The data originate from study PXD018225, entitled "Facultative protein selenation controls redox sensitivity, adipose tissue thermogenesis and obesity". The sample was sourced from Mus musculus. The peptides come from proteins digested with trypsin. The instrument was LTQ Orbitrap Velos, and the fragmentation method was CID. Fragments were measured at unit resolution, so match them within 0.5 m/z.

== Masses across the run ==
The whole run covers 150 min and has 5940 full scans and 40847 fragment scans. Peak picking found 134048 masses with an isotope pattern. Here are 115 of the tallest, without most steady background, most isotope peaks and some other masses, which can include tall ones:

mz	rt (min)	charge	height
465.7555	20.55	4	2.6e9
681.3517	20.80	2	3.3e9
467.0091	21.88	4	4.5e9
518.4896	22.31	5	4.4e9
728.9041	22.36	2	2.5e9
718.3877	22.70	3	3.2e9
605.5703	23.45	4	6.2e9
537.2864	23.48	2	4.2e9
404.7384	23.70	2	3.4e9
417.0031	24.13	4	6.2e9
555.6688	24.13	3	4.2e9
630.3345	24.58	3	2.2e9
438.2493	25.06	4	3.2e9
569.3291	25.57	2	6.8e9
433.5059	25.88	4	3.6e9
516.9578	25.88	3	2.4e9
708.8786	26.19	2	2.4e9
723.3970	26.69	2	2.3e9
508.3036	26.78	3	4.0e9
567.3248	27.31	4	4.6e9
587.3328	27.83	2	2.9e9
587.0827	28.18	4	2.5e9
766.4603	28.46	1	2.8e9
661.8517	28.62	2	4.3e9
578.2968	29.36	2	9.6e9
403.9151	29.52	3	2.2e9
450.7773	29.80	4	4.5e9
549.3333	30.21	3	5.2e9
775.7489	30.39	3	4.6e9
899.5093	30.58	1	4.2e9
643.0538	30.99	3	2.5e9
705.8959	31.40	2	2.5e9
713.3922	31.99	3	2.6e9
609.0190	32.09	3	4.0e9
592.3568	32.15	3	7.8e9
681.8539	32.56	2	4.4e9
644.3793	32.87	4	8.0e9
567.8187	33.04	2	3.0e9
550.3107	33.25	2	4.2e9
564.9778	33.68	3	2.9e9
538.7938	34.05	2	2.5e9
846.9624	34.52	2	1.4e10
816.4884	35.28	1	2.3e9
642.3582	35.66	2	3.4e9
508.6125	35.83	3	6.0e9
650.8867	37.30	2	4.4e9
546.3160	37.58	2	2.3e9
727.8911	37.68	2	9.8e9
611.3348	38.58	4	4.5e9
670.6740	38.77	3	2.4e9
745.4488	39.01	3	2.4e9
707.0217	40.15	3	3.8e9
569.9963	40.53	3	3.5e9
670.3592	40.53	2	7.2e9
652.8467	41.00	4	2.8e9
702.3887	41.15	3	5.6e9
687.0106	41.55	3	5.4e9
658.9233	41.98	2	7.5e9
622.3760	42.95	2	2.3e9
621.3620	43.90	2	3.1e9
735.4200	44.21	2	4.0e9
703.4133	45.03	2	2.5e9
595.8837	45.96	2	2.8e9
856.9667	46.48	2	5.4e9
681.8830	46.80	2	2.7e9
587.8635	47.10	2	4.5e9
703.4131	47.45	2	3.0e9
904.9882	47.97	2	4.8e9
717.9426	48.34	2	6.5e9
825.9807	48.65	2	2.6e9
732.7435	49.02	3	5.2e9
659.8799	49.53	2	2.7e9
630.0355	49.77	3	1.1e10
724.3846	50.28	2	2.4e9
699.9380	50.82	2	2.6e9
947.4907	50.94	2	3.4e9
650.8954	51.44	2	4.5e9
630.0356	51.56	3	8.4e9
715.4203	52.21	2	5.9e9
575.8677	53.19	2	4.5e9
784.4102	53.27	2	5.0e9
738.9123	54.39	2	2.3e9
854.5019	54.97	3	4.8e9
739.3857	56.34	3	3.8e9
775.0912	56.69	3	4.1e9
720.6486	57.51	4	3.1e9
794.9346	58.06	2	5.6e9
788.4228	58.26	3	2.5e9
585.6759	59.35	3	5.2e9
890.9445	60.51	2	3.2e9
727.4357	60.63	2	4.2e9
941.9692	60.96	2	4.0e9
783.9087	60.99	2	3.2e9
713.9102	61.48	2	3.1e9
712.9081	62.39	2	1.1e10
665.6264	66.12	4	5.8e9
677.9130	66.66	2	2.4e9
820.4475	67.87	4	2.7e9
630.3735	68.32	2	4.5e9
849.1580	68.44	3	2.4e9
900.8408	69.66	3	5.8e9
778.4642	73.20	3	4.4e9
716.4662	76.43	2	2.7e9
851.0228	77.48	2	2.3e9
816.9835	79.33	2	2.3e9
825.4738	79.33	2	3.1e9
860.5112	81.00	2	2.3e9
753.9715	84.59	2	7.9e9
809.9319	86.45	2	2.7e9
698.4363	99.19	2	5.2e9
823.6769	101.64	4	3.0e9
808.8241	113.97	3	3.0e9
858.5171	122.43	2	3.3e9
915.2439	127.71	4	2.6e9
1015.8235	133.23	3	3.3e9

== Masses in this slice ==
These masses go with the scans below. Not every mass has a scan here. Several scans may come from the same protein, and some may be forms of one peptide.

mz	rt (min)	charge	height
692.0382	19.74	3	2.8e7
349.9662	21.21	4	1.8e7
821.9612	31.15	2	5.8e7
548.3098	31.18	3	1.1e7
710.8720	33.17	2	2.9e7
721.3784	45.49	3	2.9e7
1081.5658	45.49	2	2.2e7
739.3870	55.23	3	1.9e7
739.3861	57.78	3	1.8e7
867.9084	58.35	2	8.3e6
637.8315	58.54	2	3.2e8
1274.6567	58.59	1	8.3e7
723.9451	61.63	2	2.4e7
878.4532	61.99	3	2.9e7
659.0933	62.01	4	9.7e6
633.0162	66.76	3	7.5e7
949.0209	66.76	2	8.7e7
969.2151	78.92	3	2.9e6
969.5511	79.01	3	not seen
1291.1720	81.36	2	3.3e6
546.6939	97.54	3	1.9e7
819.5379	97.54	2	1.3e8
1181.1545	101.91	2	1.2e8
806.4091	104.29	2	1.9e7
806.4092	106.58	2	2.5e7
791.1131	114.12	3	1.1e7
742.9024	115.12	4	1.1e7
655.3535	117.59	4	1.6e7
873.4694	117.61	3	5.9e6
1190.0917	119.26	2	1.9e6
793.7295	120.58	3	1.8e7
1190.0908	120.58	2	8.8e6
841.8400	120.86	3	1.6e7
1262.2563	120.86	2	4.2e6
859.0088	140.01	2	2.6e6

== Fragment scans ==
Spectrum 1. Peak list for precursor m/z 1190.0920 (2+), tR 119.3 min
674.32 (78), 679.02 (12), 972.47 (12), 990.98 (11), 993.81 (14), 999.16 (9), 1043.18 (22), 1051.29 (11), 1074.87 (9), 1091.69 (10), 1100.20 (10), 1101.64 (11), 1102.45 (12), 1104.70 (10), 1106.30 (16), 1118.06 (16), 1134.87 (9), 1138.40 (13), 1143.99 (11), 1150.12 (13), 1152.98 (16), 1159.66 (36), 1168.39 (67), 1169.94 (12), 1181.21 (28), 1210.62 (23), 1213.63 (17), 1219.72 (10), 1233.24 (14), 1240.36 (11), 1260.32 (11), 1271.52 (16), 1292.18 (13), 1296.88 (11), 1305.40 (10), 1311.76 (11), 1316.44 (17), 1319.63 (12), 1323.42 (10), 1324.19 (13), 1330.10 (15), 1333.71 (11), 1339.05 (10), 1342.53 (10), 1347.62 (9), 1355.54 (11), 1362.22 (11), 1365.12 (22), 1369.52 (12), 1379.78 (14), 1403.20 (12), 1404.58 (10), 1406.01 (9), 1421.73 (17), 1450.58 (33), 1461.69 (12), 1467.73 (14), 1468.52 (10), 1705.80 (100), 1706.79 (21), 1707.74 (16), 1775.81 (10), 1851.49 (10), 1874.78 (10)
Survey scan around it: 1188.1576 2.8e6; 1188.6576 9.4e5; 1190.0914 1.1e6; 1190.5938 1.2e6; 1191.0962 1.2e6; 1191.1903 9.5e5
Assignments:
- y9, 1421.73
- y12, 1705.80
- b3, 674.32
- b9, 1404.58
- b12, 1775.81
- b13, 1874.78
- y7-H2O, 1104.70
- b7-H2O, 1168.39
- precursor-H2O++, 1181.21
- y12 isotope, 1706.79
First choice: [+229.1629]-TC[+125.0477]DGVQC[+125.0477]AFEELVEK[+229.1629]
Confidence in the match: 85%

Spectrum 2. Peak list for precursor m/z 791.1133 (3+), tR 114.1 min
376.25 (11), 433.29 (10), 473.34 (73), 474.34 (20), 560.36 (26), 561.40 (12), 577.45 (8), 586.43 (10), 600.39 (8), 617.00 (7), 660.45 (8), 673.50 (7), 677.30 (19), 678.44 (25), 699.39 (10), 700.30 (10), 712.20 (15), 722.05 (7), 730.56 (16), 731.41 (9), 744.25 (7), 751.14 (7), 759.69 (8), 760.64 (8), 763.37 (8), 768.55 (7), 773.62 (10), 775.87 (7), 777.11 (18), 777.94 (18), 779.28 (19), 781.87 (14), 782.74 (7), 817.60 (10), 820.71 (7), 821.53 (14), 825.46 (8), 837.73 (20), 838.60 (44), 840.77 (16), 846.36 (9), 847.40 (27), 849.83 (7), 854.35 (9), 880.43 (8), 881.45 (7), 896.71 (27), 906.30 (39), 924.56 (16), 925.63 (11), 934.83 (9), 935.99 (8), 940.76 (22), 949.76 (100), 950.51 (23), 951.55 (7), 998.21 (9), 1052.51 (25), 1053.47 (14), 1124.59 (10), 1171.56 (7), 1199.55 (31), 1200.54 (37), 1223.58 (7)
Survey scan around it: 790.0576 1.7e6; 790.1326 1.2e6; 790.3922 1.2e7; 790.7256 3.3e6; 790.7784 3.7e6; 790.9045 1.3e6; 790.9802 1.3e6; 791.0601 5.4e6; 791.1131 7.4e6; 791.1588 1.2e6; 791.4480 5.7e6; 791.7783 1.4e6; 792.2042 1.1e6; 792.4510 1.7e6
Assignments:
- y1, 376.25
- y2, 473.34
- y3, 560.36
- y4, 673.50
- y5, 730.56
- y6, 817.60
- y10++, 586.43
- y13++, 773.62
- y14++, 847.40
- y15++, 896.71
- b4, 678.44
- b5, 825.46
- b6, 924.56
- b7, 1052.51
- b8, 1199.55
- b15++, 906.30
- b16++, 949.76
- y10-H2O++, 577.45
- b12-H2O++, 768.55
- y2 isotope, 474.34
- y3 isotope, 561.40
- y5 isotope, 731.41
- b6 isotope, 925.63
- b7 isotope, 1053.47
First choice: [+229.1629]-EYGVFVQFPSGLSGLSPK[+229.1629] with an M+1 precursor
Confidence in the match: 98%

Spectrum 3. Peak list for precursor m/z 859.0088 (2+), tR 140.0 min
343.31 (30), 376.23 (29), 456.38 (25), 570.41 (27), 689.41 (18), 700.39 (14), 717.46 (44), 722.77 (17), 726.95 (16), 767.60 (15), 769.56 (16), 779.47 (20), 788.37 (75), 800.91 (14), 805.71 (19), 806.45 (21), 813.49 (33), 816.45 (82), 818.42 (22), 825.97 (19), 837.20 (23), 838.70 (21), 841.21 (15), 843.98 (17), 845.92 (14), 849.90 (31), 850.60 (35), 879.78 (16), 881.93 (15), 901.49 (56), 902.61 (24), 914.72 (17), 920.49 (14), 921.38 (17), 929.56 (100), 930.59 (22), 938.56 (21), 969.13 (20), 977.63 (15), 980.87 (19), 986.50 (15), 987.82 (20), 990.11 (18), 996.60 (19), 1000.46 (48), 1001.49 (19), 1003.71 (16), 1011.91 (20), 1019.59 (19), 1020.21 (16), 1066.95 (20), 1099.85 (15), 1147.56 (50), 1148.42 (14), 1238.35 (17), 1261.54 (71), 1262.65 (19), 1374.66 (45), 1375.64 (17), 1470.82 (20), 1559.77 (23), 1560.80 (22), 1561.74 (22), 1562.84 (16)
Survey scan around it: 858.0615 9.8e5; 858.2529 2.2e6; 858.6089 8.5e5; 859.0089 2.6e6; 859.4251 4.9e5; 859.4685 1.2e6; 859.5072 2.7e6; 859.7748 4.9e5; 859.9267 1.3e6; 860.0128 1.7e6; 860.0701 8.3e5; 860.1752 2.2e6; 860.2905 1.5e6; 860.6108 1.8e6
Assignments:
- y7, 788.37
- y8, 901.49
- y9, 1000.46
- y10, 1147.56
- y11, 1261.54
- y12, 1374.66
- b1, 343.31
- b2, 456.38
- b3, 570.41
- b4, 717.46
- b5, 816.45
- b6, 929.56
- b4-NH3, 700.39
- a4, 689.41
- precursor-H2O++, 849.90
- y8 isotope, 902.61
- b6 isotope, 930.59
- y9 isotope, 1001.49
- y10 isotope, 1148.42
- y11 isotope, 1262.65
- y12 isotope, 1375.64
First choice: [+229.1629]-LLNFVLPNMTLGR
Confidence in the match: 99%

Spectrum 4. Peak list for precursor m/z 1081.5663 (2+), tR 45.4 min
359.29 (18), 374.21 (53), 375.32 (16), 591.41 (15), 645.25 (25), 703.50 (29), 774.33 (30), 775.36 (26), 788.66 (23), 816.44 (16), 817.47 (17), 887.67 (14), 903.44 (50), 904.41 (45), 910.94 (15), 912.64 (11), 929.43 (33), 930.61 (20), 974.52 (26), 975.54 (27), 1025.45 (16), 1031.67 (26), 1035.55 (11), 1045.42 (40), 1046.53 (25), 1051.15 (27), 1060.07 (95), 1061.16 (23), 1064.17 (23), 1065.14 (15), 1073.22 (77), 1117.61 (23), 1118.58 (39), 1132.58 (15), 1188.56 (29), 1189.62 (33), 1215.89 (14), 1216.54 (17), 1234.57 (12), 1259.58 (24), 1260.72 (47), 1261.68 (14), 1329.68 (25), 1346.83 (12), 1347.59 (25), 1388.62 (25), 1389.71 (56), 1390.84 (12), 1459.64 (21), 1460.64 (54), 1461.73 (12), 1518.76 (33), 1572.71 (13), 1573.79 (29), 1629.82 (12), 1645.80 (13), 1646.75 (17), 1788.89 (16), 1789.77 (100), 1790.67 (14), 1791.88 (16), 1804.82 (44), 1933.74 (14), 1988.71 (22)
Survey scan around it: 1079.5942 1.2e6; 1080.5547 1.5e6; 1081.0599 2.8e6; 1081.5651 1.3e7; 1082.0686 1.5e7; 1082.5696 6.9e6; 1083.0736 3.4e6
Assignments:
- y3, 374.21
- y6, 703.50
- y7, 816.44
- y8, 929.43
- y10, 1117.61
- y11, 1188.56
- y12, 1259.58
- y13, 1388.62
- y15, 1645.80
- b1, 359.29
- b4, 645.25
- b5, 774.33
- b6, 903.44
- b7, 974.52
- b8, 1045.42
- b9, 1132.58
- b11, 1346.83
- b12, 1459.64
- b13, 1572.71
- b15, 1788.89
- b10-NH3, 1216.54
- b11-NH3, 1329.68
- y3 isotope, 375.32
- y8 isotope, 930.61
- b8 isotope, 1046.53
- y15 isotope, 1646.75
First choice: [+229.1629]-EGTQEEAASTLLLTDAQR
Confidence in the match: 99%

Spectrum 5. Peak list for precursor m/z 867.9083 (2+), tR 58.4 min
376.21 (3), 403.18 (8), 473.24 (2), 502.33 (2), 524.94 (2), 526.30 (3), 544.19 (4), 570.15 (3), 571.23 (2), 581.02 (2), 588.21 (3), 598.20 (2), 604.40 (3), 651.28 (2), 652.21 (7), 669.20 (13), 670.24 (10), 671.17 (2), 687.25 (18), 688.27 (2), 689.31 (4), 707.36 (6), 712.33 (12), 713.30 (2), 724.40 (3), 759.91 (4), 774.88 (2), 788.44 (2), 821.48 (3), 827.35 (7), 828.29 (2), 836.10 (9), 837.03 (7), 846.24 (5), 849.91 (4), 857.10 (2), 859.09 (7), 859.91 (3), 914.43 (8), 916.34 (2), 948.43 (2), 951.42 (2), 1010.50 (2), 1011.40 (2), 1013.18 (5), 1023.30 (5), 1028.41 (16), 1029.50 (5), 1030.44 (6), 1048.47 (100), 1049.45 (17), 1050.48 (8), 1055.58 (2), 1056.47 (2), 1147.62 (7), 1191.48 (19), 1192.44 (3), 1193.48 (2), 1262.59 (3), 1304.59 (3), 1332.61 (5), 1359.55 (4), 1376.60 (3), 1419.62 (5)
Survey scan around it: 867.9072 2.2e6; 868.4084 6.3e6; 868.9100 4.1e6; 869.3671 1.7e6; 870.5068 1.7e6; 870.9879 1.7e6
Assignments:
- y2, 403.18
- y3, 502.33
- y5, 712.33
- y6, 827.35
- y7, 914.43
- y8, 1028.41
- y9, 1191.48
- y11, 1419.62
- y12++, 759.91
- b5, 544.19
- b6, 707.36
- b9, 1023.30
- b12, 1332.61
- y8-H2O, 1010.50
- y8-NH3, 1011.40
- b5-H2O, 526.30
- b6-H2O, 689.31
- y5 isotope, 713.30
- y6 isotope, 828.29
- y8 isotope, 1029.50
- y9 isotope, 1192.44
First choice: SEVDLYNSDPLVC[+125.0477]R
Confidence in the match: 99%

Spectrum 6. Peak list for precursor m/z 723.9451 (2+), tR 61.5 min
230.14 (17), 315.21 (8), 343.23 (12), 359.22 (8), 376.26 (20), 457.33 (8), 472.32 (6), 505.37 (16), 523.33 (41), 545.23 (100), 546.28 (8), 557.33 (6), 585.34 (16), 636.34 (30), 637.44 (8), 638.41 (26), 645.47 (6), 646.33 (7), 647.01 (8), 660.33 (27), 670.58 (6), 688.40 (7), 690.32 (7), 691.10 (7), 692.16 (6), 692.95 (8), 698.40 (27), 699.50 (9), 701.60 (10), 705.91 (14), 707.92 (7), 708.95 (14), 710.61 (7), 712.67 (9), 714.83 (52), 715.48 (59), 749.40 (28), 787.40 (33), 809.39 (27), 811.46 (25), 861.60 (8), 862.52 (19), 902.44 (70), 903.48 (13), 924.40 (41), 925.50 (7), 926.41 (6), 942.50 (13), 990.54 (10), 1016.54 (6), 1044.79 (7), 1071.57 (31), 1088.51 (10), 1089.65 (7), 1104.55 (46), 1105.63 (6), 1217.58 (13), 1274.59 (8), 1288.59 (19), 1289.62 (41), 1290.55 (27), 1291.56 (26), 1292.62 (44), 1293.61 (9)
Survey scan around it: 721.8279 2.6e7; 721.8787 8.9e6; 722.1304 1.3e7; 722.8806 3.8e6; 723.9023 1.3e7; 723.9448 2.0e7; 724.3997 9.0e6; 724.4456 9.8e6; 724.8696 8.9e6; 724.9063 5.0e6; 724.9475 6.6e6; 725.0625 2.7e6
Assignments:
- y1, 376.26
- y2, 505.37
- y3, 636.34
- y4, 749.40
- y5, 862.52
- y6, 990.54
- y7, 1104.55
- b1, 343.23
- b2, 457.33
- b3, 585.34
- b4, 698.40
- b5, 811.46
- b6, 942.50
- b7, 1071.57
- y1-NH3, 359.22
- a1, 315.21
- a3, 557.33
- precursor-H2O++, 714.83
- y3 isotope, 637.44
- b4 isotope, 699.50
- y7 isotope, 1105.63
First choice: [+229.1629]-INQLLMEK[+229.1629]
Confidence in the match: 99%

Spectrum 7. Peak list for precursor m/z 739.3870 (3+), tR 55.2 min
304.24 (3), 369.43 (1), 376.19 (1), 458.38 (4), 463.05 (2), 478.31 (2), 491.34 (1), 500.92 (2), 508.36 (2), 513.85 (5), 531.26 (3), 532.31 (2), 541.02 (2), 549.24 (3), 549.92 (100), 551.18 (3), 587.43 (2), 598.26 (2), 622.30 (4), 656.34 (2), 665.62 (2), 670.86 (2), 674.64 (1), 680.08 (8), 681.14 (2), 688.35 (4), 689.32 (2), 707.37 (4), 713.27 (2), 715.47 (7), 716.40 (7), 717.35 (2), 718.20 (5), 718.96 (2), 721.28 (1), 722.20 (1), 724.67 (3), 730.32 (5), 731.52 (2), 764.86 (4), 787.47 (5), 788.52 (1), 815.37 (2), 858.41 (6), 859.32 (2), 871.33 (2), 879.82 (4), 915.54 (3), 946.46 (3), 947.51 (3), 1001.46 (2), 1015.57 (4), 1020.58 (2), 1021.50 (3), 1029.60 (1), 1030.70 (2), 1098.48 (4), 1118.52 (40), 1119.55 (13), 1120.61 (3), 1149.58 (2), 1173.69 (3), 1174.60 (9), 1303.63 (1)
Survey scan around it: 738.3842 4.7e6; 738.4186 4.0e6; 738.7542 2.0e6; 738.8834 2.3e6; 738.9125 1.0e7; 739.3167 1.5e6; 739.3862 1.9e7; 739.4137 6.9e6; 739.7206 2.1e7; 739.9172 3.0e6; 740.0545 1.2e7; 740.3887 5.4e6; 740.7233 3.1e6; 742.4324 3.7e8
Assignments:
- y4, 458.38
- y6, 688.35
- y7, 787.47
- y10, 1118.52
- b7, 1098.48
- b7++, 549.92
- b8++, 598.26
- b10++, 715.47
- b11++, 764.86
- b13++, 879.82
- b14++, 915.54
- y6 isotope, 689.32
- y7 isotope, 788.52
- y10 isotope, 1119.55
First choice: [+229.1629]-RPSANC[+125.0477]DPYAVTEAIVR
Confidence in the match: 99%

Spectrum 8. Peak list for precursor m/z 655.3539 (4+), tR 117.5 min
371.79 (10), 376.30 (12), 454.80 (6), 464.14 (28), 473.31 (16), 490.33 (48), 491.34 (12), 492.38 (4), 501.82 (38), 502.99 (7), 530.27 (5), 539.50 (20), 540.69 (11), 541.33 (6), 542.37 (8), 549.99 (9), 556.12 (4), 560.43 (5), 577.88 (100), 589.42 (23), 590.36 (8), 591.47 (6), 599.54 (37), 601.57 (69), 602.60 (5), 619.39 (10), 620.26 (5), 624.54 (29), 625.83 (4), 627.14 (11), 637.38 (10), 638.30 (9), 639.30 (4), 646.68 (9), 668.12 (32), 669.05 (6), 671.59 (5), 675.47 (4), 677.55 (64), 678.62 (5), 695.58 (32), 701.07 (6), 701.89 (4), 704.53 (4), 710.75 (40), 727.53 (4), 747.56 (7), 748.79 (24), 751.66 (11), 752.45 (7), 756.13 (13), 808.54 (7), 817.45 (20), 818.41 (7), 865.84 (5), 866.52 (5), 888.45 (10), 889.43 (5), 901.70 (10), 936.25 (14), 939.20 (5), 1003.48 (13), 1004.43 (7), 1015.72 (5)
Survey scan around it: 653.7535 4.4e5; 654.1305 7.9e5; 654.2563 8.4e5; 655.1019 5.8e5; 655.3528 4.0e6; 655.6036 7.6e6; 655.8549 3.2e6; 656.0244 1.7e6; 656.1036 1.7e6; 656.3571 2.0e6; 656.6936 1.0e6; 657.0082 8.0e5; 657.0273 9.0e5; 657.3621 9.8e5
Assignments:
- y1, 376.30
- y2, 490.33
- y3, 589.42
- y4, 817.45
- y5, 888.45
- y6, 1003.48
- y13++, 939.20
- b4++, 371.79
- b8++, 627.14
- b9++, 695.58
- b9+++, 464.14
- b10+++, 501.82
- b12+++, 577.88
- b13++, 901.70
- b13+++, 601.57
- b14+++, 677.55
- b15+++, 710.75
- y2-NH3, 473.31
- a3, 599.54
- y2 isotope, 491.34
- y3 isotope, 590.36
- y4 isotope, 818.41
First choice: [+229.1629]-QRIDFDFTHLLDAC[+125.0477]VNK[+229.1629]
Confidence in the match: 99%

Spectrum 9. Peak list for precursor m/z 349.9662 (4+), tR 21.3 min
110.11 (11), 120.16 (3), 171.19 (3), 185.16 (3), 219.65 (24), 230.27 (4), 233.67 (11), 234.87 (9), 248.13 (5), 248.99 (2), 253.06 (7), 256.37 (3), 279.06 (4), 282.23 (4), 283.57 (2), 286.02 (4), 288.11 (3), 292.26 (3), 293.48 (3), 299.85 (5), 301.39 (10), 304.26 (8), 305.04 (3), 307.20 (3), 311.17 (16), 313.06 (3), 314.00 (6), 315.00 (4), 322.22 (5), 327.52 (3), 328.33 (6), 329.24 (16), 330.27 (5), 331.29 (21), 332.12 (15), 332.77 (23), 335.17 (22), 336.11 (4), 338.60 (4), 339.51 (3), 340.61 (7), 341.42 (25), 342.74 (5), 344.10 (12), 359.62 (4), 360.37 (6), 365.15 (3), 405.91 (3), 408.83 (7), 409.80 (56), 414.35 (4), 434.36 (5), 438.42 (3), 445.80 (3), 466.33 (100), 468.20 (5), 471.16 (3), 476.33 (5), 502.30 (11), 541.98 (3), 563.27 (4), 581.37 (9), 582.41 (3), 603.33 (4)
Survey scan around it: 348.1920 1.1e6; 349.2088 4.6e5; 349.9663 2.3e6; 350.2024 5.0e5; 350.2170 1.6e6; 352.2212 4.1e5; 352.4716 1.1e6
Assignments:
- y2, 322.22
- y5, 563.27
- y7++, 409.80
- b1, 329.24
- y2-H2O, 304.26
- a1, 301.39
- b2++ or y4++, 233.67
- Imm-H, 110.11
- Imm-F, 120.16
First choice: [+229.1629]-VHLVRPGSFR
Confidence in the match: 95%

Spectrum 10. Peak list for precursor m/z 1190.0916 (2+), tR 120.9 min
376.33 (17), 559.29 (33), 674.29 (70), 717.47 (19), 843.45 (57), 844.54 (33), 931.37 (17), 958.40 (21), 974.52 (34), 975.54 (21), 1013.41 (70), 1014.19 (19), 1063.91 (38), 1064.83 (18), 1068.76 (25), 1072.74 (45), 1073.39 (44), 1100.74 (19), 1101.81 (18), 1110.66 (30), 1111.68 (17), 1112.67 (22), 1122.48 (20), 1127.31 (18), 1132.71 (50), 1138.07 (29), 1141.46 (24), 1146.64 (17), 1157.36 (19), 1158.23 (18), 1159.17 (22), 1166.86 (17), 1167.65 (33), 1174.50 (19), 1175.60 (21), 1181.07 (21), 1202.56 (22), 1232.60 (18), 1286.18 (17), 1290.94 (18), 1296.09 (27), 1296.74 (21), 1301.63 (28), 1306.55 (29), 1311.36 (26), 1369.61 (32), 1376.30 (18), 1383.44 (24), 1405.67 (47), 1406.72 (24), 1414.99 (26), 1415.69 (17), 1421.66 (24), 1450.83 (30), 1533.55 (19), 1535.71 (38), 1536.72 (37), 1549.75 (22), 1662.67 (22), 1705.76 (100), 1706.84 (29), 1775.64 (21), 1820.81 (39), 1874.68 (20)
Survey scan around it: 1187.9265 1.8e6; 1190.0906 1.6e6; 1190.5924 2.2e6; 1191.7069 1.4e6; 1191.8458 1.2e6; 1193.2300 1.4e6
The same precursor as scan 1, but 2 min later. The peaks in common include scan 1's b3, b12, b13, y9 and y12.
Assignments:
- y1, 376.33
- y4, 717.47
- y7, 1122.48
- y9, 1421.66
- y10, 1549.75
- y12, 1705.76
- y13, 1820.81
- b2, 559.29
- b3, 674.29
- b6, 958.40
- b10, 1533.55
- b11, 1662.67
- b12, 1775.64
- b13, 1874.68
- y8-H2O, 1175.60
- precursor-H2O++, 1181.07
- y12 isotope, 1706.84
First choice: [+229.1629]-TC[+125.0477]DGVQC[+125.0477]AFEELVEK[+229.1629]
Confidence in the match: 99%

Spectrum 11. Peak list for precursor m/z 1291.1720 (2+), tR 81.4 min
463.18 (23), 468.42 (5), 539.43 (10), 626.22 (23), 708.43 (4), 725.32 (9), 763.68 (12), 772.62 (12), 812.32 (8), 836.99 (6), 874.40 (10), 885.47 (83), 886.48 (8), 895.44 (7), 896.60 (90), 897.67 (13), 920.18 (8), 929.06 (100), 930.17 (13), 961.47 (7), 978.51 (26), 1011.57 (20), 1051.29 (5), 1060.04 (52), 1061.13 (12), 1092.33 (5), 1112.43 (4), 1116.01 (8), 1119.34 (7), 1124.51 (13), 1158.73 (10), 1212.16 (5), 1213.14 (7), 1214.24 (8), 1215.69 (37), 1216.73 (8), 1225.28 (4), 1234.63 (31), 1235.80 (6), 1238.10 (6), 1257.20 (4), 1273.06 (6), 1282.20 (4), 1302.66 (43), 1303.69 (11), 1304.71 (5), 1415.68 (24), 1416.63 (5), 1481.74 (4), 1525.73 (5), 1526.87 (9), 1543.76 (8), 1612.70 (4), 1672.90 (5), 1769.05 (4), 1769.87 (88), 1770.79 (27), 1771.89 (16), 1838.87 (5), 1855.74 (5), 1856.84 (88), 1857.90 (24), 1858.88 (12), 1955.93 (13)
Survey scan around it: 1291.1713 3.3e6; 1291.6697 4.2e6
Assignments:
- y2, 539.43
- y3, 896.60
- y4, 1011.57
- y5, 1158.73
- y6, 1215.69
- y7, 1302.66
- y8, 1415.68
- y9, 1543.76
- y9++, 772.62
- y10, 1672.90
- y10++, 836.99
- y11, 1769.87
- y11++, 885.47
- y12, 1856.84
- y12++, 929.06
- y13, 1955.93
- y13++, 978.51
- y14++, 1060.04
- y15++, 1124.51
- y17++, 1234.63
- b4, 463.18
- b5, 626.22
- b6, 725.32
- b7, 812.32
- y9-H2O, 1525.73
- y9-NH3, 1526.87
- y9-H2O++, 763.68
- y12-H2O, 1838.87
- y12-H2O++, 920.18
- precursor-H2O++, 1282.20
- y3 isotope, 897.67
- y6 isotope, 1216.73
- y7 isotope, 1303.69
- y8 isotope, 1416.63
- y11 isotope, 1770.79
- y12 isotope, 1857.90
First choice: [+42.0106]-AGYEYVSPEQLSGFDK[+229.1629]YK[+229.1629]
Confidence in the match: 99%

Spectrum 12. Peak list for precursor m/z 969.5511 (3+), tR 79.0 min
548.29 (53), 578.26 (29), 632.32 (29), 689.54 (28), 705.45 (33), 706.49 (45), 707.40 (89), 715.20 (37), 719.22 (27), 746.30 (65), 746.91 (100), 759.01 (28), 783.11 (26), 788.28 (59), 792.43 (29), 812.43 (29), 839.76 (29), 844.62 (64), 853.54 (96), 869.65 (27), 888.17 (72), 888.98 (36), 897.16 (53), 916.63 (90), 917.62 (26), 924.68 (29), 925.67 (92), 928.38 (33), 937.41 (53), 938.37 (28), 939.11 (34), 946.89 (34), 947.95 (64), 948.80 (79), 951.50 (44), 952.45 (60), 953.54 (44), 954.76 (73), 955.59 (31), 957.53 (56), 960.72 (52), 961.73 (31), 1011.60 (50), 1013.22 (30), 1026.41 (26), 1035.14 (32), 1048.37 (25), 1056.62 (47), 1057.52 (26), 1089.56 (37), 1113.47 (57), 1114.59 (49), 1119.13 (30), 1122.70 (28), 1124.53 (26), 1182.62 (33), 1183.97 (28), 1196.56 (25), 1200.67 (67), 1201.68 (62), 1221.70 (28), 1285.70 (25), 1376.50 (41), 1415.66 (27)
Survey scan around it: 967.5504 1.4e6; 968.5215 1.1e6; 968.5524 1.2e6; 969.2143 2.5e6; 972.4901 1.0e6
Assignments:
- y3, 548.29
- y5, 812.43
- y7, 1056.62
- y8, 1113.47
- y9, 1200.67
- y15++, 947.95
- y19++, 1119.13
- b8, 1011.60
- b12++, 746.91
- b15++, 897.16
- b16++, 925.67
- b10++ or y15+++, 632.32
- b6 or b14++, 853.54
- y7 isotope, 1057.52
- y8 isotope, 1114.59
- y9 isotope, 1201.68
First choice: [+229.1629]-RALVAIGTHDLDTLSGPFTYTAK[+229.1629] with an M+1 precursor
Confidence in the match: 99%

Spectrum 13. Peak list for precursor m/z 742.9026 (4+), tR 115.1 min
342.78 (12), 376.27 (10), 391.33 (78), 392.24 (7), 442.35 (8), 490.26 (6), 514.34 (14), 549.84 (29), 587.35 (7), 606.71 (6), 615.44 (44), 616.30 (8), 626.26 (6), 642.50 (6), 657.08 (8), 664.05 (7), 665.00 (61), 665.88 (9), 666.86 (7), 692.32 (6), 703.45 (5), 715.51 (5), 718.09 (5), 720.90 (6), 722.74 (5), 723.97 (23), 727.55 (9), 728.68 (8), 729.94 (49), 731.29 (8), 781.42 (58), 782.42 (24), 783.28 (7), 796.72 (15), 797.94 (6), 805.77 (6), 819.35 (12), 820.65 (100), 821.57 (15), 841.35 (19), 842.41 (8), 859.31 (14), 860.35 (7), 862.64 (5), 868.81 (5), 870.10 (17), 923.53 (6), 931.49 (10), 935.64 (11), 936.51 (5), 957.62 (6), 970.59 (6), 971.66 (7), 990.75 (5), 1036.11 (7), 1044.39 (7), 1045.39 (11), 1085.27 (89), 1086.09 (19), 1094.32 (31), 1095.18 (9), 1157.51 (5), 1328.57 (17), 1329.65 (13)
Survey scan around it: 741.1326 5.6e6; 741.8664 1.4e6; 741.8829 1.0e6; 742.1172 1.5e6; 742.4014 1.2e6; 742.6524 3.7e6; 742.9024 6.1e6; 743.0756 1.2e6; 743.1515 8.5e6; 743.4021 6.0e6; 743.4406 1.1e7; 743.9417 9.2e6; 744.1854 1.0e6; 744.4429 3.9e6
Assignments:
- y1, 376.27
- y2, 490.26
- y3, 587.35
- y4++, 342.78
- y5, 781.42
- y5++, 391.33
- y12++, 820.65
- y13++, 870.10
- y14++, 935.64
- b2, 442.35
- b4, 626.26
- b5, 727.55
- b8++, 514.34
- b9++, 549.84
- b10++, 615.44
- b11, 1328.57
- b11++, 665.00
- b18++, 1094.32
- b18-H2O++, 1085.27
- y5 isotope, 782.42
- b11 isotope, 1329.65
First choice: [+229.1629]-VISPTGNEAMVPSVC[+125.0477]FTVPPPNK[+229.1629] with an M+1 precursor
Confidence in the match: 99%

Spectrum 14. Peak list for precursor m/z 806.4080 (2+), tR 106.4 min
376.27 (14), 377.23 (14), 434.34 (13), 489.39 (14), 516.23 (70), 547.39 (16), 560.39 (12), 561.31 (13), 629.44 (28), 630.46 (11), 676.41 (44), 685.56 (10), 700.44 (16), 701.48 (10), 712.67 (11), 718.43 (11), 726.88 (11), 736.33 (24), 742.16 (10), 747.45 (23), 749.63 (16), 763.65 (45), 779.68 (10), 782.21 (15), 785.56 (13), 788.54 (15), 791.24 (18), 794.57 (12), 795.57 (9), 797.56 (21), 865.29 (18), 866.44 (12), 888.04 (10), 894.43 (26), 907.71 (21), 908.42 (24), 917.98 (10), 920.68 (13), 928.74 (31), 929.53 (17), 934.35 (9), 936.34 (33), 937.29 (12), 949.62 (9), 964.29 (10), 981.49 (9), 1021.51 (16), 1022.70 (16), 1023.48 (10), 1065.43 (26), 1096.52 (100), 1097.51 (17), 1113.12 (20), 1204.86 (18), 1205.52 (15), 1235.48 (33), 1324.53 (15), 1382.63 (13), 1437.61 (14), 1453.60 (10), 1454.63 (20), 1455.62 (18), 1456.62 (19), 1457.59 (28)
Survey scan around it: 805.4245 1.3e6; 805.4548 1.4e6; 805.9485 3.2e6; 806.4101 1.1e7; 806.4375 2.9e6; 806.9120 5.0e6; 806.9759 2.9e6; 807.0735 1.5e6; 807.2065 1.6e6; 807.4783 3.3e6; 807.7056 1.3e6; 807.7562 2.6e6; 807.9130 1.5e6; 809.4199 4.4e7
Assignments:
- y3, 516.23
- y5, 718.43
- y6, 865.29
- y7, 936.34
- y8, 1065.43
- y10, 1235.48
- b1, 377.23
- b2, 434.34
- b3, 547.39
- b4, 676.41
- b5, 747.45
- b6, 894.43
- b7, 981.49
- b8, 1096.52
- b9, 1324.53
- b10, 1437.61
- precursor-H2O++, 797.56
- y6 isotope, 866.44
- y7 isotope, 937.29
- b8 isotope, 1097.51
First choice: [+229.1629]-FGIEAFSDC[+125.0477]LR
Confidence in the match: 99%

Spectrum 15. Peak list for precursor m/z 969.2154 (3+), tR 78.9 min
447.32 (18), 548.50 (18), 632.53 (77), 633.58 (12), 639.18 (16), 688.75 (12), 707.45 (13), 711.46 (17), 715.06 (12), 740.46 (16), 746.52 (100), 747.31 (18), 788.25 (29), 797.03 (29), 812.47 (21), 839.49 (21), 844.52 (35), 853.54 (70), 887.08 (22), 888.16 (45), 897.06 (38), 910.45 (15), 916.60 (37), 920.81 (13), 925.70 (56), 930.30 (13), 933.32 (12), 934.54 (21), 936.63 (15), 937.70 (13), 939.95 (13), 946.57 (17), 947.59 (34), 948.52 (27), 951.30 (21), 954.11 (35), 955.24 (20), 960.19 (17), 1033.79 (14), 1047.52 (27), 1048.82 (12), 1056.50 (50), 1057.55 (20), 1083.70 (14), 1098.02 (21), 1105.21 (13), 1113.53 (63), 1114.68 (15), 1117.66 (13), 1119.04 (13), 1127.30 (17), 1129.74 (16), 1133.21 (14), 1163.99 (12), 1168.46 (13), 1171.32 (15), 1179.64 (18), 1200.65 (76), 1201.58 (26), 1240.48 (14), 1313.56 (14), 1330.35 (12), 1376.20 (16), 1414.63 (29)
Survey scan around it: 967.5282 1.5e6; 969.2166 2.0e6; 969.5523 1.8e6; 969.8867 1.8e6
Assignments:
- y2, 447.32
- y4, 711.46
- y5, 812.47
- y7, 1056.50
- y8, 1113.53
- y9, 1200.65
- y10, 1313.56
- y11, 1414.63
- y18++, 1083.70
- y19++, 1119.04
- y20++, 1168.46
- b5, 740.46
- b7, 910.45
- b12++, 746.52
- b13++, 797.03
- b15++, 897.06
- b16++, 925.70
- b18++, 1047.52
- b19++, 1098.02
- b20++, 1179.64
- b15-H2O++, 888.16
- b16-H2O++, 916.60
- b10++ or y15+++, 632.53
- b14-H2O++ or b22+++, 844.52
- b6 or b14++, 853.54
- y7 isotope, 1057.55
- y8 isotope, 1114.68
- y9 isotope, 1201.58
First choice: [+229.1629]-RALVAIGTHDLDTLSGPFTYTAK[+229.1629]
Confidence in the match: 99%

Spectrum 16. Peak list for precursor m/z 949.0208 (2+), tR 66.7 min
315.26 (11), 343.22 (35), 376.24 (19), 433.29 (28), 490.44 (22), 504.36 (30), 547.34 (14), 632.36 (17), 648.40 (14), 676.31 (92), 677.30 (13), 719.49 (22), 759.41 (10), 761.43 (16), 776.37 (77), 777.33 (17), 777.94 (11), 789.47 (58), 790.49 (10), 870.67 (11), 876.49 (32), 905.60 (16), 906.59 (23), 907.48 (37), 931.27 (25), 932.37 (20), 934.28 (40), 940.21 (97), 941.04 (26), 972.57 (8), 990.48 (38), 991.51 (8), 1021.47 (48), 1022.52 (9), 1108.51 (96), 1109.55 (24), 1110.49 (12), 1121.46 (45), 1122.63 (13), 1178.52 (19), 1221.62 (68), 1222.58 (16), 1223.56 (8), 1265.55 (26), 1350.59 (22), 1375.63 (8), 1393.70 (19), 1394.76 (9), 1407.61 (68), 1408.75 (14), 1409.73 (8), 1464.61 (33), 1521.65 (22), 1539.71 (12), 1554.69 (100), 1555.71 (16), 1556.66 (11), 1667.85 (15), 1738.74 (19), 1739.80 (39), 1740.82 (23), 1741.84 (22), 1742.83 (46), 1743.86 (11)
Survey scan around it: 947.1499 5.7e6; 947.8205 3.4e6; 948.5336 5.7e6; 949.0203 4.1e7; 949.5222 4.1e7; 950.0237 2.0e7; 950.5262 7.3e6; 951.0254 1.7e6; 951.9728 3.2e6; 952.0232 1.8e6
Assignments:
- y1, 376.24
- y2, 433.29
- y3, 504.36
- y4, 632.36
- y5, 719.49
- y6, 776.37
- y7, 907.48
- y8, 1021.47
- y9, 1108.51
- y10, 1221.62
- y11, 1350.59
- y12, 1407.61
- y13, 1554.69
- y13++, 777.94
- b1, 343.22
- b3, 547.34
- b4, 676.31
- b5, 789.47
- b6, 876.49
- b7, 990.48
- b8, 1121.46
- b9, 1178.52
- b10, 1265.55
- b11, 1393.70
- b12, 1464.61
- b13, 1521.65
- y6-NH3, 759.41
- b7-H2O, 972.57
- b11-H2O, 1375.63
- a1, 315.26
- a4, 648.40
- a5, 761.43
- precursor-H2O++, 940.21
- b4 isotope, 677.30
- y6 isotope, 777.33
- b5 isotope, 790.49
- b7 isotope, 991.51
- y8 isotope, 1022.52
- y9 isotope, 1109.55
- b8 isotope, 1122.63
- y10 isotope, 1222.58
- b11 isotope, 1394.76
- y12 isotope, 1408.75
- y13 isotope, 1555.71
First choice: [+229.1629]-IFGELSNMGSQAGK[+229.1629]
Confidence in the match: 99%

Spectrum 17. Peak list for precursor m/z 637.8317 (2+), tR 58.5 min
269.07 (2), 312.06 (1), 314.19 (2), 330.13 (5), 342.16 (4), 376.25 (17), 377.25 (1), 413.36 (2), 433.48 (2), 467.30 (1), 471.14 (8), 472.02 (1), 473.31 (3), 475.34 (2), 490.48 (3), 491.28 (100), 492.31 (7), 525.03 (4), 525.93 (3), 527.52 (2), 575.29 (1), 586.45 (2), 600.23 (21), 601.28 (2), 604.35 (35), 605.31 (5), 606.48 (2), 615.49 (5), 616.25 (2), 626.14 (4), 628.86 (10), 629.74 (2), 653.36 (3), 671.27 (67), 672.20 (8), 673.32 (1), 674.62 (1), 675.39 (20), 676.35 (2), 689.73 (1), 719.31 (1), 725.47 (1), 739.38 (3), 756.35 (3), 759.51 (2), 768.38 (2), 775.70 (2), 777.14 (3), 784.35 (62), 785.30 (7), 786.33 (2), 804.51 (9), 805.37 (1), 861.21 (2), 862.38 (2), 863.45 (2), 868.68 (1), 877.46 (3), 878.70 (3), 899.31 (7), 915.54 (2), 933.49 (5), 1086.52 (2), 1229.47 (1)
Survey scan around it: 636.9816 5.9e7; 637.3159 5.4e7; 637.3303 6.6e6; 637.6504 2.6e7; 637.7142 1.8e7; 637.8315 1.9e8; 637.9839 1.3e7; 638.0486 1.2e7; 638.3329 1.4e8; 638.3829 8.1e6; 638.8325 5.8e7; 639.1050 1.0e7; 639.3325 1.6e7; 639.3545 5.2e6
Assignments:
- y1, 376.25
- y2, 491.28
- y3, 604.35
- y4, 675.39
- y5, 804.51
- y6, 933.49
- b2, 342.16
- b3, 471.14
- b4, 600.23
- b5, 671.27
- b6, 784.35
- b7, 899.31
- y2-H2O, 473.31
- b5-H2O, 653.36
- a2, 314.19
- a6, 756.35
- precursor-H2O++, 628.86
- y1 isotope, 377.25
- b3 isotope, 472.02
- y2 isotope, 492.31
- b4 isotope, 601.28
- y3 isotope, 605.31
- b5 isotope, 672.20
- y4 isotope, 676.35
- b6 isotope, 785.30
- y5 isotope, 805.37
First choice: C[+125.0477]IEEAIDK[+229.1629]
Confidence in the match: 99%

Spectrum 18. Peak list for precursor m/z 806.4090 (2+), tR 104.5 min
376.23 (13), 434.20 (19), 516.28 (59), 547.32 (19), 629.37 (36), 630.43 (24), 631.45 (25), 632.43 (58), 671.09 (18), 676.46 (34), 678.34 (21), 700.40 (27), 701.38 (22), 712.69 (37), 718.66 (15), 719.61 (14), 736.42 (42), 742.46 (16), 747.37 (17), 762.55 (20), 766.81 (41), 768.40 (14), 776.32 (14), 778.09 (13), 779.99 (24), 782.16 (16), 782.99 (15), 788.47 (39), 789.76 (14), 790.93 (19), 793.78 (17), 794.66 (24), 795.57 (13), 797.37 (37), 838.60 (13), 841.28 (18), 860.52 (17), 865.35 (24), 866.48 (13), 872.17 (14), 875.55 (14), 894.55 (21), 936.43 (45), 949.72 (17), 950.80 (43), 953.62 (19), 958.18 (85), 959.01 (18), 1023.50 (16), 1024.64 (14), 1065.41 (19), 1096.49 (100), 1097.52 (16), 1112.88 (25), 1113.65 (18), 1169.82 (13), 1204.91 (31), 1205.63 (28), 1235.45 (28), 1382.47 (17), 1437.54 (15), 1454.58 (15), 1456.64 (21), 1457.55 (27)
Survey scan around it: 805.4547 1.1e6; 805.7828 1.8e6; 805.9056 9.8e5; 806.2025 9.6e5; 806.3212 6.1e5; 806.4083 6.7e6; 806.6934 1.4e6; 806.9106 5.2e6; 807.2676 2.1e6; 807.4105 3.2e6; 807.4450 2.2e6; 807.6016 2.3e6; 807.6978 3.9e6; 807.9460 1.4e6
The same precursor as scan 14, but 2 min earlier. Recurring here: scan 14's b6, b8, b10, y3, y6, y7, y8 and y10.
Assignments:
- y3, 516.28
- y4, 631.45
- y6, 865.35
- y7, 936.43
- y8, 1065.41
- y10, 1235.45
- b2, 434.20
- b3, 547.32
- b4, 676.46
- b5, 747.37
- b6, 894.55
- b8, 1096.49
- b10, 1437.54
- y5-H2O, 700.40
- precursor-H2O++, 797.37
- y6 isotope, 866.48
- b8 isotope, 1097.52
First choice: [+229.1629]-FGIEAFSDC[+125.0477]LR
Confidence in the match: 99%

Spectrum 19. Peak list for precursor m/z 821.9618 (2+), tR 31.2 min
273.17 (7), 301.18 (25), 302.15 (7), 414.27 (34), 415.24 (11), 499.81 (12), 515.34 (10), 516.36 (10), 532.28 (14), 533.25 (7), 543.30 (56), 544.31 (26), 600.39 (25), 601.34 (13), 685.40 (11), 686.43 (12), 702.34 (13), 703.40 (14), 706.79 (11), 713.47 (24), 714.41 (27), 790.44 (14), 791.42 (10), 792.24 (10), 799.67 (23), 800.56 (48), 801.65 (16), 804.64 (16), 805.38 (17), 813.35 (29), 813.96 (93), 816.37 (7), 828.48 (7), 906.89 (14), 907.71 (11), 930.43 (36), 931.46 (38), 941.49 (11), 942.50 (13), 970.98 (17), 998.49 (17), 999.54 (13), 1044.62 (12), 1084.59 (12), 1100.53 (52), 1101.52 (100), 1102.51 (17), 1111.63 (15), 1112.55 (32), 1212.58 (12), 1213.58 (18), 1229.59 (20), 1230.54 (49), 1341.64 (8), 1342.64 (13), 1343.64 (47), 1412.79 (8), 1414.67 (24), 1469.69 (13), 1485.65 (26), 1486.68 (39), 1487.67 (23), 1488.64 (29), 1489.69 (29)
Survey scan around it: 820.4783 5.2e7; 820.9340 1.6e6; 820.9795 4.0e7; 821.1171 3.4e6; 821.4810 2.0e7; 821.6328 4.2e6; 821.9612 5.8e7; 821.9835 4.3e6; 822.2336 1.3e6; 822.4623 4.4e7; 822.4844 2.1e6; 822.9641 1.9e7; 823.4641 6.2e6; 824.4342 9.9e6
Assignments:
- y5, 532.28
- y7, 702.34
- y8, 816.37
- y9, 930.43
- y11, 1100.53
- y12, 1229.59
- y13, 1342.64
- b1, 301.18
- b2, 414.27
- b3, 543.30
- b4, 600.39
- b5, 713.47
- b7, 941.49
- b8, 998.49
- b9, 1111.63
- a1, 273.17
- a3, 515.34
- a5, 685.40
- b10 or y12-NH3, 1212.58
- b2 isotope, 415.24
- b3 isotope, 544.31
- b4 isotope, 601.34
- b8 isotope, 999.54
First choice: [+229.1629]-ALEGINNGITQAGR
Confidence in the match: 99%

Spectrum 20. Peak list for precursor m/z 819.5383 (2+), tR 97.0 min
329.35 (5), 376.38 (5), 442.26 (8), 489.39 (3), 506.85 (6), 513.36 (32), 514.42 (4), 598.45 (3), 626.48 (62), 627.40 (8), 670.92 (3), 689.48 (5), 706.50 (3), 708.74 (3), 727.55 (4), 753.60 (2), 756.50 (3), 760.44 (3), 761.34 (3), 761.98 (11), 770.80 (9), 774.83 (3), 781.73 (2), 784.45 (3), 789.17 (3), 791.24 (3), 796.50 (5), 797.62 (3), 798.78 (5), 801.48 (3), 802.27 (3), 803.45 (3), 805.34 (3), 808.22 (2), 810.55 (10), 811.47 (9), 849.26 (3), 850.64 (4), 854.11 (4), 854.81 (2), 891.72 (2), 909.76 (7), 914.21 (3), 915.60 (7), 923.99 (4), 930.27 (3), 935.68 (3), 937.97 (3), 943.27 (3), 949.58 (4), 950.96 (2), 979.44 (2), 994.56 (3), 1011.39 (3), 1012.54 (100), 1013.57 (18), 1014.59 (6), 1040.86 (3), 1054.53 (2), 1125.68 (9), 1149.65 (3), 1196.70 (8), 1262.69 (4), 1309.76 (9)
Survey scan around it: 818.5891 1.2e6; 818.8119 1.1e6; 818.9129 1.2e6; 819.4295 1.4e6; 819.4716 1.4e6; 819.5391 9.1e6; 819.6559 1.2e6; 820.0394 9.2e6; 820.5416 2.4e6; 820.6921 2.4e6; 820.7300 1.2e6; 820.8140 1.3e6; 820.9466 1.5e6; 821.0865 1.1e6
Assignments:
- y1, 376.38
- y2, 489.39
- y4, 689.48
- y6, 915.60
- y7, 1012.54
- y7++, 506.85
- y8, 1125.68
- y9, 1196.70
- y10, 1309.76
- b1, 329.35
- b2, 442.26
- b3, 513.36
- b4, 626.48
- b7, 949.58
- b9, 1149.65
- b10, 1262.69
- y5-NH3, 801.48
- y7-H2O, 994.56
- a4, 598.45
- precursor-H2O++, 810.55
- b3 isotope, 514.42
- b4 isotope, 627.40
- y7 isotope, 1013.57
First choice: [+229.1629]-VLALPPESLIK[+229.1629]
Confidence in the match: 99%

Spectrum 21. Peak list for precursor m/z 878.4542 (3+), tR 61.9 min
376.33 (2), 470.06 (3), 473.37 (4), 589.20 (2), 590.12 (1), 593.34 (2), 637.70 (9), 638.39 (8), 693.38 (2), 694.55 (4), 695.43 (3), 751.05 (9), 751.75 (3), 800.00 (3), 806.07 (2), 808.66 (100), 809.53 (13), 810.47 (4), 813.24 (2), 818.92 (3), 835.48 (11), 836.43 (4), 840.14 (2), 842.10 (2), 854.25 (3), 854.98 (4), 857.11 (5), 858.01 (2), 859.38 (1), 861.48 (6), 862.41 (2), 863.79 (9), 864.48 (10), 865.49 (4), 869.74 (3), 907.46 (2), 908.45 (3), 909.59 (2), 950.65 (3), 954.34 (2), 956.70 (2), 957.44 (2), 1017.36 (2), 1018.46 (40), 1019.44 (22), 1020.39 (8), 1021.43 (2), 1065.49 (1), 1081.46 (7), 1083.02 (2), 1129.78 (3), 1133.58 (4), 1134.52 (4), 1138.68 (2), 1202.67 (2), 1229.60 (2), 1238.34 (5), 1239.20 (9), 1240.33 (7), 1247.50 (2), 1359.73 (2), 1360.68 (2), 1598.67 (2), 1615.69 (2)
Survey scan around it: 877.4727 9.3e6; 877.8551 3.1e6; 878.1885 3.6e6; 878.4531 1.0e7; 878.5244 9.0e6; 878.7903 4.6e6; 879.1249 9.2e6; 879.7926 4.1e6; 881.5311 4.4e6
Assignments:
- y1, 376.33
- y6, 1018.46
- y7, 1133.58
- y9, 1359.73
- b2, 473.37
- b6++, 637.70
- b7++, 694.55
- b8++, 751.05
- b9++, 808.66
- b10++, 857.11
- y8-NH3, 1229.60
- y6 isotope, 1019.44
- y9 isotope, 1360.68
First choice: [+229.1629]-QDTC[+125.0477]K[+229.1629]DLIDPC[+125.0477]TSEK[+229.1629]
Confidence in the match: 99%

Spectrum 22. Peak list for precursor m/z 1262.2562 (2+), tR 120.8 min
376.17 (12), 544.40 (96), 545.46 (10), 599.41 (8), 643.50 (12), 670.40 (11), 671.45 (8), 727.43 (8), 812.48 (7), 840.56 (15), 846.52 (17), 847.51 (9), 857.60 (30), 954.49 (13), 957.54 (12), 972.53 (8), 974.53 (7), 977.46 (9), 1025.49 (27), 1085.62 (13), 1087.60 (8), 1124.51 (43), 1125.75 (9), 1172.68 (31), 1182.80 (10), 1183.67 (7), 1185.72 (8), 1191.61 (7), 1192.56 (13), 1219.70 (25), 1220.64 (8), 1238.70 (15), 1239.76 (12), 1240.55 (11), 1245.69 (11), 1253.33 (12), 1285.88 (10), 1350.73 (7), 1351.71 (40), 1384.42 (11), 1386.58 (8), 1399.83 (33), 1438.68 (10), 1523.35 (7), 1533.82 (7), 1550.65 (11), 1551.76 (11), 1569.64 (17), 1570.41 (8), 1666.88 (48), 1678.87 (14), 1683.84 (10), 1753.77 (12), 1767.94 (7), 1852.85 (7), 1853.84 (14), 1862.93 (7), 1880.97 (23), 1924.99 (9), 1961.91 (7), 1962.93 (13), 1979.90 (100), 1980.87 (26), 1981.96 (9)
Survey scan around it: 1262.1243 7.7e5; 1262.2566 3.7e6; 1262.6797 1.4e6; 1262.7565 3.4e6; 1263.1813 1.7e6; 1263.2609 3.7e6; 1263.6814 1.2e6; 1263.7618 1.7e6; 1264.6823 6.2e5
Assignments:
- y1, 376.17
- y3, 544.40
- y6, 857.60
- y7, 972.53
- y8, 1085.62
- y9, 1172.68
- y10, 1285.88
- y11, 1399.83
- y14, 1683.84
- y17, 1924.99
- b3, 599.41
- b4, 670.40
- b5, 727.43
- b6, 840.56
- b7, 954.49
- b8, 1025.49
- b9, 1124.51
- b10, 1238.70
- b11, 1351.71
- b12, 1438.68
- b13, 1551.76
- b14, 1666.88
- b15, 1767.94
- b16, 1880.97
- b17, 1979.90
- b13-H2O, 1533.82
- b16-H2O, 1862.93
- a6, 812.48
- y4 or y10++, 643.50
- precursor-H2O++, 1253.33
- y3 isotope, 545.46
- b10 isotope, 1239.76
- b17 isotope, 1980.87
First choice: [+229.1629]-LQQAGLNAVNISLDTLVPAK[+229.1629]
Confidence in the match: 99%

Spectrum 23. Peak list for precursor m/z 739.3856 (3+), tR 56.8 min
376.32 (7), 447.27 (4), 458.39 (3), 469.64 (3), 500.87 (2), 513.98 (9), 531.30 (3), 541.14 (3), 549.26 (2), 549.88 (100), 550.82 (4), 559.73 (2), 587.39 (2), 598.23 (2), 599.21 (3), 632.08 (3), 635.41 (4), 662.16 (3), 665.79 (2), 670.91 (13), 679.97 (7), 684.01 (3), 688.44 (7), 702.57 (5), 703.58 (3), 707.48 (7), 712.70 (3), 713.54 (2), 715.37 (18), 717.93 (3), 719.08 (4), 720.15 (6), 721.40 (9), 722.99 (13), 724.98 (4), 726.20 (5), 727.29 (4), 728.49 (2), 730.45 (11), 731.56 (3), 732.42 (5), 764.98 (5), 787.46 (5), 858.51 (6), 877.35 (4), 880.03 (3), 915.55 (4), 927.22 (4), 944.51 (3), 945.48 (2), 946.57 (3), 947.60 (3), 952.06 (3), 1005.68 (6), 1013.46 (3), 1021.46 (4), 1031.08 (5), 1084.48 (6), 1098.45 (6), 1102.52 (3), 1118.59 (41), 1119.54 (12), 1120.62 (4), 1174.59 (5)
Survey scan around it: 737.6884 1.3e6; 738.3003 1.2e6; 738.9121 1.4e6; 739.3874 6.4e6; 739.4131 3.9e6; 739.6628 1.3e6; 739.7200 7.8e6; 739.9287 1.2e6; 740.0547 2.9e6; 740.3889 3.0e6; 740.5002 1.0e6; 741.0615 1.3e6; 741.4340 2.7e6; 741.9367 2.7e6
The same precursor as scan 7, but 2 min later. The peaks in common include that scan's b7++, b10++, b11++, b13++, y4, y6, y7 and y10.
Assignments:
- y4, 458.39
- y5, 587.39
- y6, 688.44
- y7, 787.46
- y8, 858.51
- y10, 1118.59
- b7, 1098.45
- b7++, 549.88
- b9++, 679.97
- b10++, 715.37
- b11++, 764.98
- b13++, 880.03
- b9-H2O++, 670.91
- y10 isotope, 1119.54
First choice: [+229.1629]-RPSANC[+125.0477]DPYAVTEAIVR
Confidence in the match: 98%

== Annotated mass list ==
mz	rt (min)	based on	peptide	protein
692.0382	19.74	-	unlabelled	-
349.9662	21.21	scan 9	[+229.1629]-VHLVRPGSFR	Ghdc
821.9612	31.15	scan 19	[+229.1629]-ALEGINNGITQAGR	Sbsn
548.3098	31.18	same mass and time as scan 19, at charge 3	[+229.1629]-ALEGINNGITQAGR	Sbsn
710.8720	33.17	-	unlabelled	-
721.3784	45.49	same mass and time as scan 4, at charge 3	[+229.1629]-EGTQEEAASTLLLTDAQR	Ghdc
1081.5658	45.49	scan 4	[+229.1629]-EGTQEEAASTLLLTDAQR	Ghdc
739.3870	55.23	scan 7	[+229.1629]-RPSANC[+125.0477]DPYAVTEAIVR	Glul
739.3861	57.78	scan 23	[+229.1629]-RPSANC[+125.0477]DPYAVTEAIVR	Glul
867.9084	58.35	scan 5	SEVDLYNSDPLVC[+125.0477]R	Mgll
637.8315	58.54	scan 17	C[+125.0477]IEEAIDK[+229.1629]	Glul
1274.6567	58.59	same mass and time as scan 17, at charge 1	C[+125.0477]IEEAIDK[+229.1629]	Glul
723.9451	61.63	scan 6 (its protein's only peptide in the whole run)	[+229.1629]-INQLLMEK[+229.1629]	Ints3 (rests on one peptide)
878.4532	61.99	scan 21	[+229.1629]-QDTC[+125.0477]K[+229.1629]DLIDPC[+125.0477]TSEK[+229.1629]	Dst
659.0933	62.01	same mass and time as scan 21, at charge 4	[+229.1629]-QDTC[+125.0477]K[+229.1629]DLIDPC[+125.0477]TSEK[+229.1629]	Dst
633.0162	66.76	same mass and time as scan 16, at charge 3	[+229.1629]-IFGELSNMGSQAGK[+229.1629]	Sbsn
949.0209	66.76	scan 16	[+229.1629]-IFGELSNMGSQAGK[+229.1629]	Sbsn
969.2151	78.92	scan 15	[+229.1629]-RALVAIGTHDLDTLSGPFTYTAK[+229.1629]	Farsb
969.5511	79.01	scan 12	[+229.1629]-RALVAIGTHDLDTLSGPFTYTAK[+229.1629] with an M+1 precursor	Farsb
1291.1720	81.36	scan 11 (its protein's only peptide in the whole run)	[+42.0106]-AGYEYVSPEQLSGFDK[+229.1629]YK[+229.1629]	Selenoi (rests on one peptide)
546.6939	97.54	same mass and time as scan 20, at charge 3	[+229.1629]-VLALPPESLIK[+229.1629]	Rars2
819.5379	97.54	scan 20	[+229.1629]-VLALPPESLIK[+229.1629]	Rars2
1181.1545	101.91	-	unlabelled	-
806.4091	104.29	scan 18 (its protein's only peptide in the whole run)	[+229.1629]-FGIEAFSDC[+125.0477]LR	Bdh1 (rests on one peptide)
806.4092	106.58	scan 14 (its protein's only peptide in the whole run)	[+229.1629]-FGIEAFSDC[+125.0477]LR	Bdh1 (rests on one peptide)
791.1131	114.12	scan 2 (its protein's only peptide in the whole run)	[+229.1629]-EYGVFVQFPSGLSGLSPK[+229.1629] with an M+1 precursor	Pdcd11 (rests on one peptide)
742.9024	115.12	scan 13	[+229.1629]-VISPTGNEAMVPSVC[+125.0477]FTVPPPNK[+229.1629] with an M+1 precursor	Dst
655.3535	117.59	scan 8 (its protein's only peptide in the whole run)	[+229.1629]-QRIDFDFTHLLDAC[+125.0477]VNK[+229.1629]	Diaph2 (rests on one peptide)
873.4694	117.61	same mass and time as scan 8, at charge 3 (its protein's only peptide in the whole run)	[+229.1629]-QRIDFDFTHLLDAC[+125.0477]VNK[+229.1629]	Diaph2 (rests on one peptide)
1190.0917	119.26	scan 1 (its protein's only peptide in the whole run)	[+229.1629]-TC[+125.0477]DGVQC[+125.0477]AFEELVEK[+229.1629]	Rab18 (rests on one peptide)
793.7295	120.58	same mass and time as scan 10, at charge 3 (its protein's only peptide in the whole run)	[+229.1629]-TC[+125.0477]DGVQC[+125.0477]AFEELVEK[+229.1629]	Rab18 (rests on one peptide)
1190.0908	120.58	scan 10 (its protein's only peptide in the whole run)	[+229.1629]-TC[+125.0477]DGVQC[+125.0477]AFEELVEK[+229.1629]	Rab18 (rests on one peptide)
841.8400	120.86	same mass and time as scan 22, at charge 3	[+229.1629]-LQQAGLNAVNISLDTLVPAK[+229.1629]	Mocs1
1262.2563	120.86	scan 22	[+229.1629]-LQQAGLNAVNISLDTLVPAK[+229.1629]	Mocs1
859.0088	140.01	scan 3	[+229.1629]-LLNFVLPNMTLGR	Mgll

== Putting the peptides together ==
- Scans 3 and 5: 2 peptides of Monoglyceride lipase (Mgll, O35678). These scans cover residues 166-178 and 189-202 of its 303 residues.
- Scans 4 and 9: 2 peptides of GH3 domain-containing protein (Ghdc, Q99J23). These scans cover residues 329-346 and 485-494 of its 532 residues.
- Scans 7, 17 and 23: 2 peptides of Glutamine synthetase (Glul, P15105). These scans cover residues 269-276 and 341-357 of its 373 residues.
- Scans 13 and 21: 2 peptides of Dystonin (Dst, Q91ZU6). These scans cover residues 923-945 and 1701-1715 of its 7393 residues.
- Scans 16 and 19: 2 peptides of Suprabasin (Sbsn, Q8CIT9). These scans cover residues 50-63 and 68-81 of its 700 residues.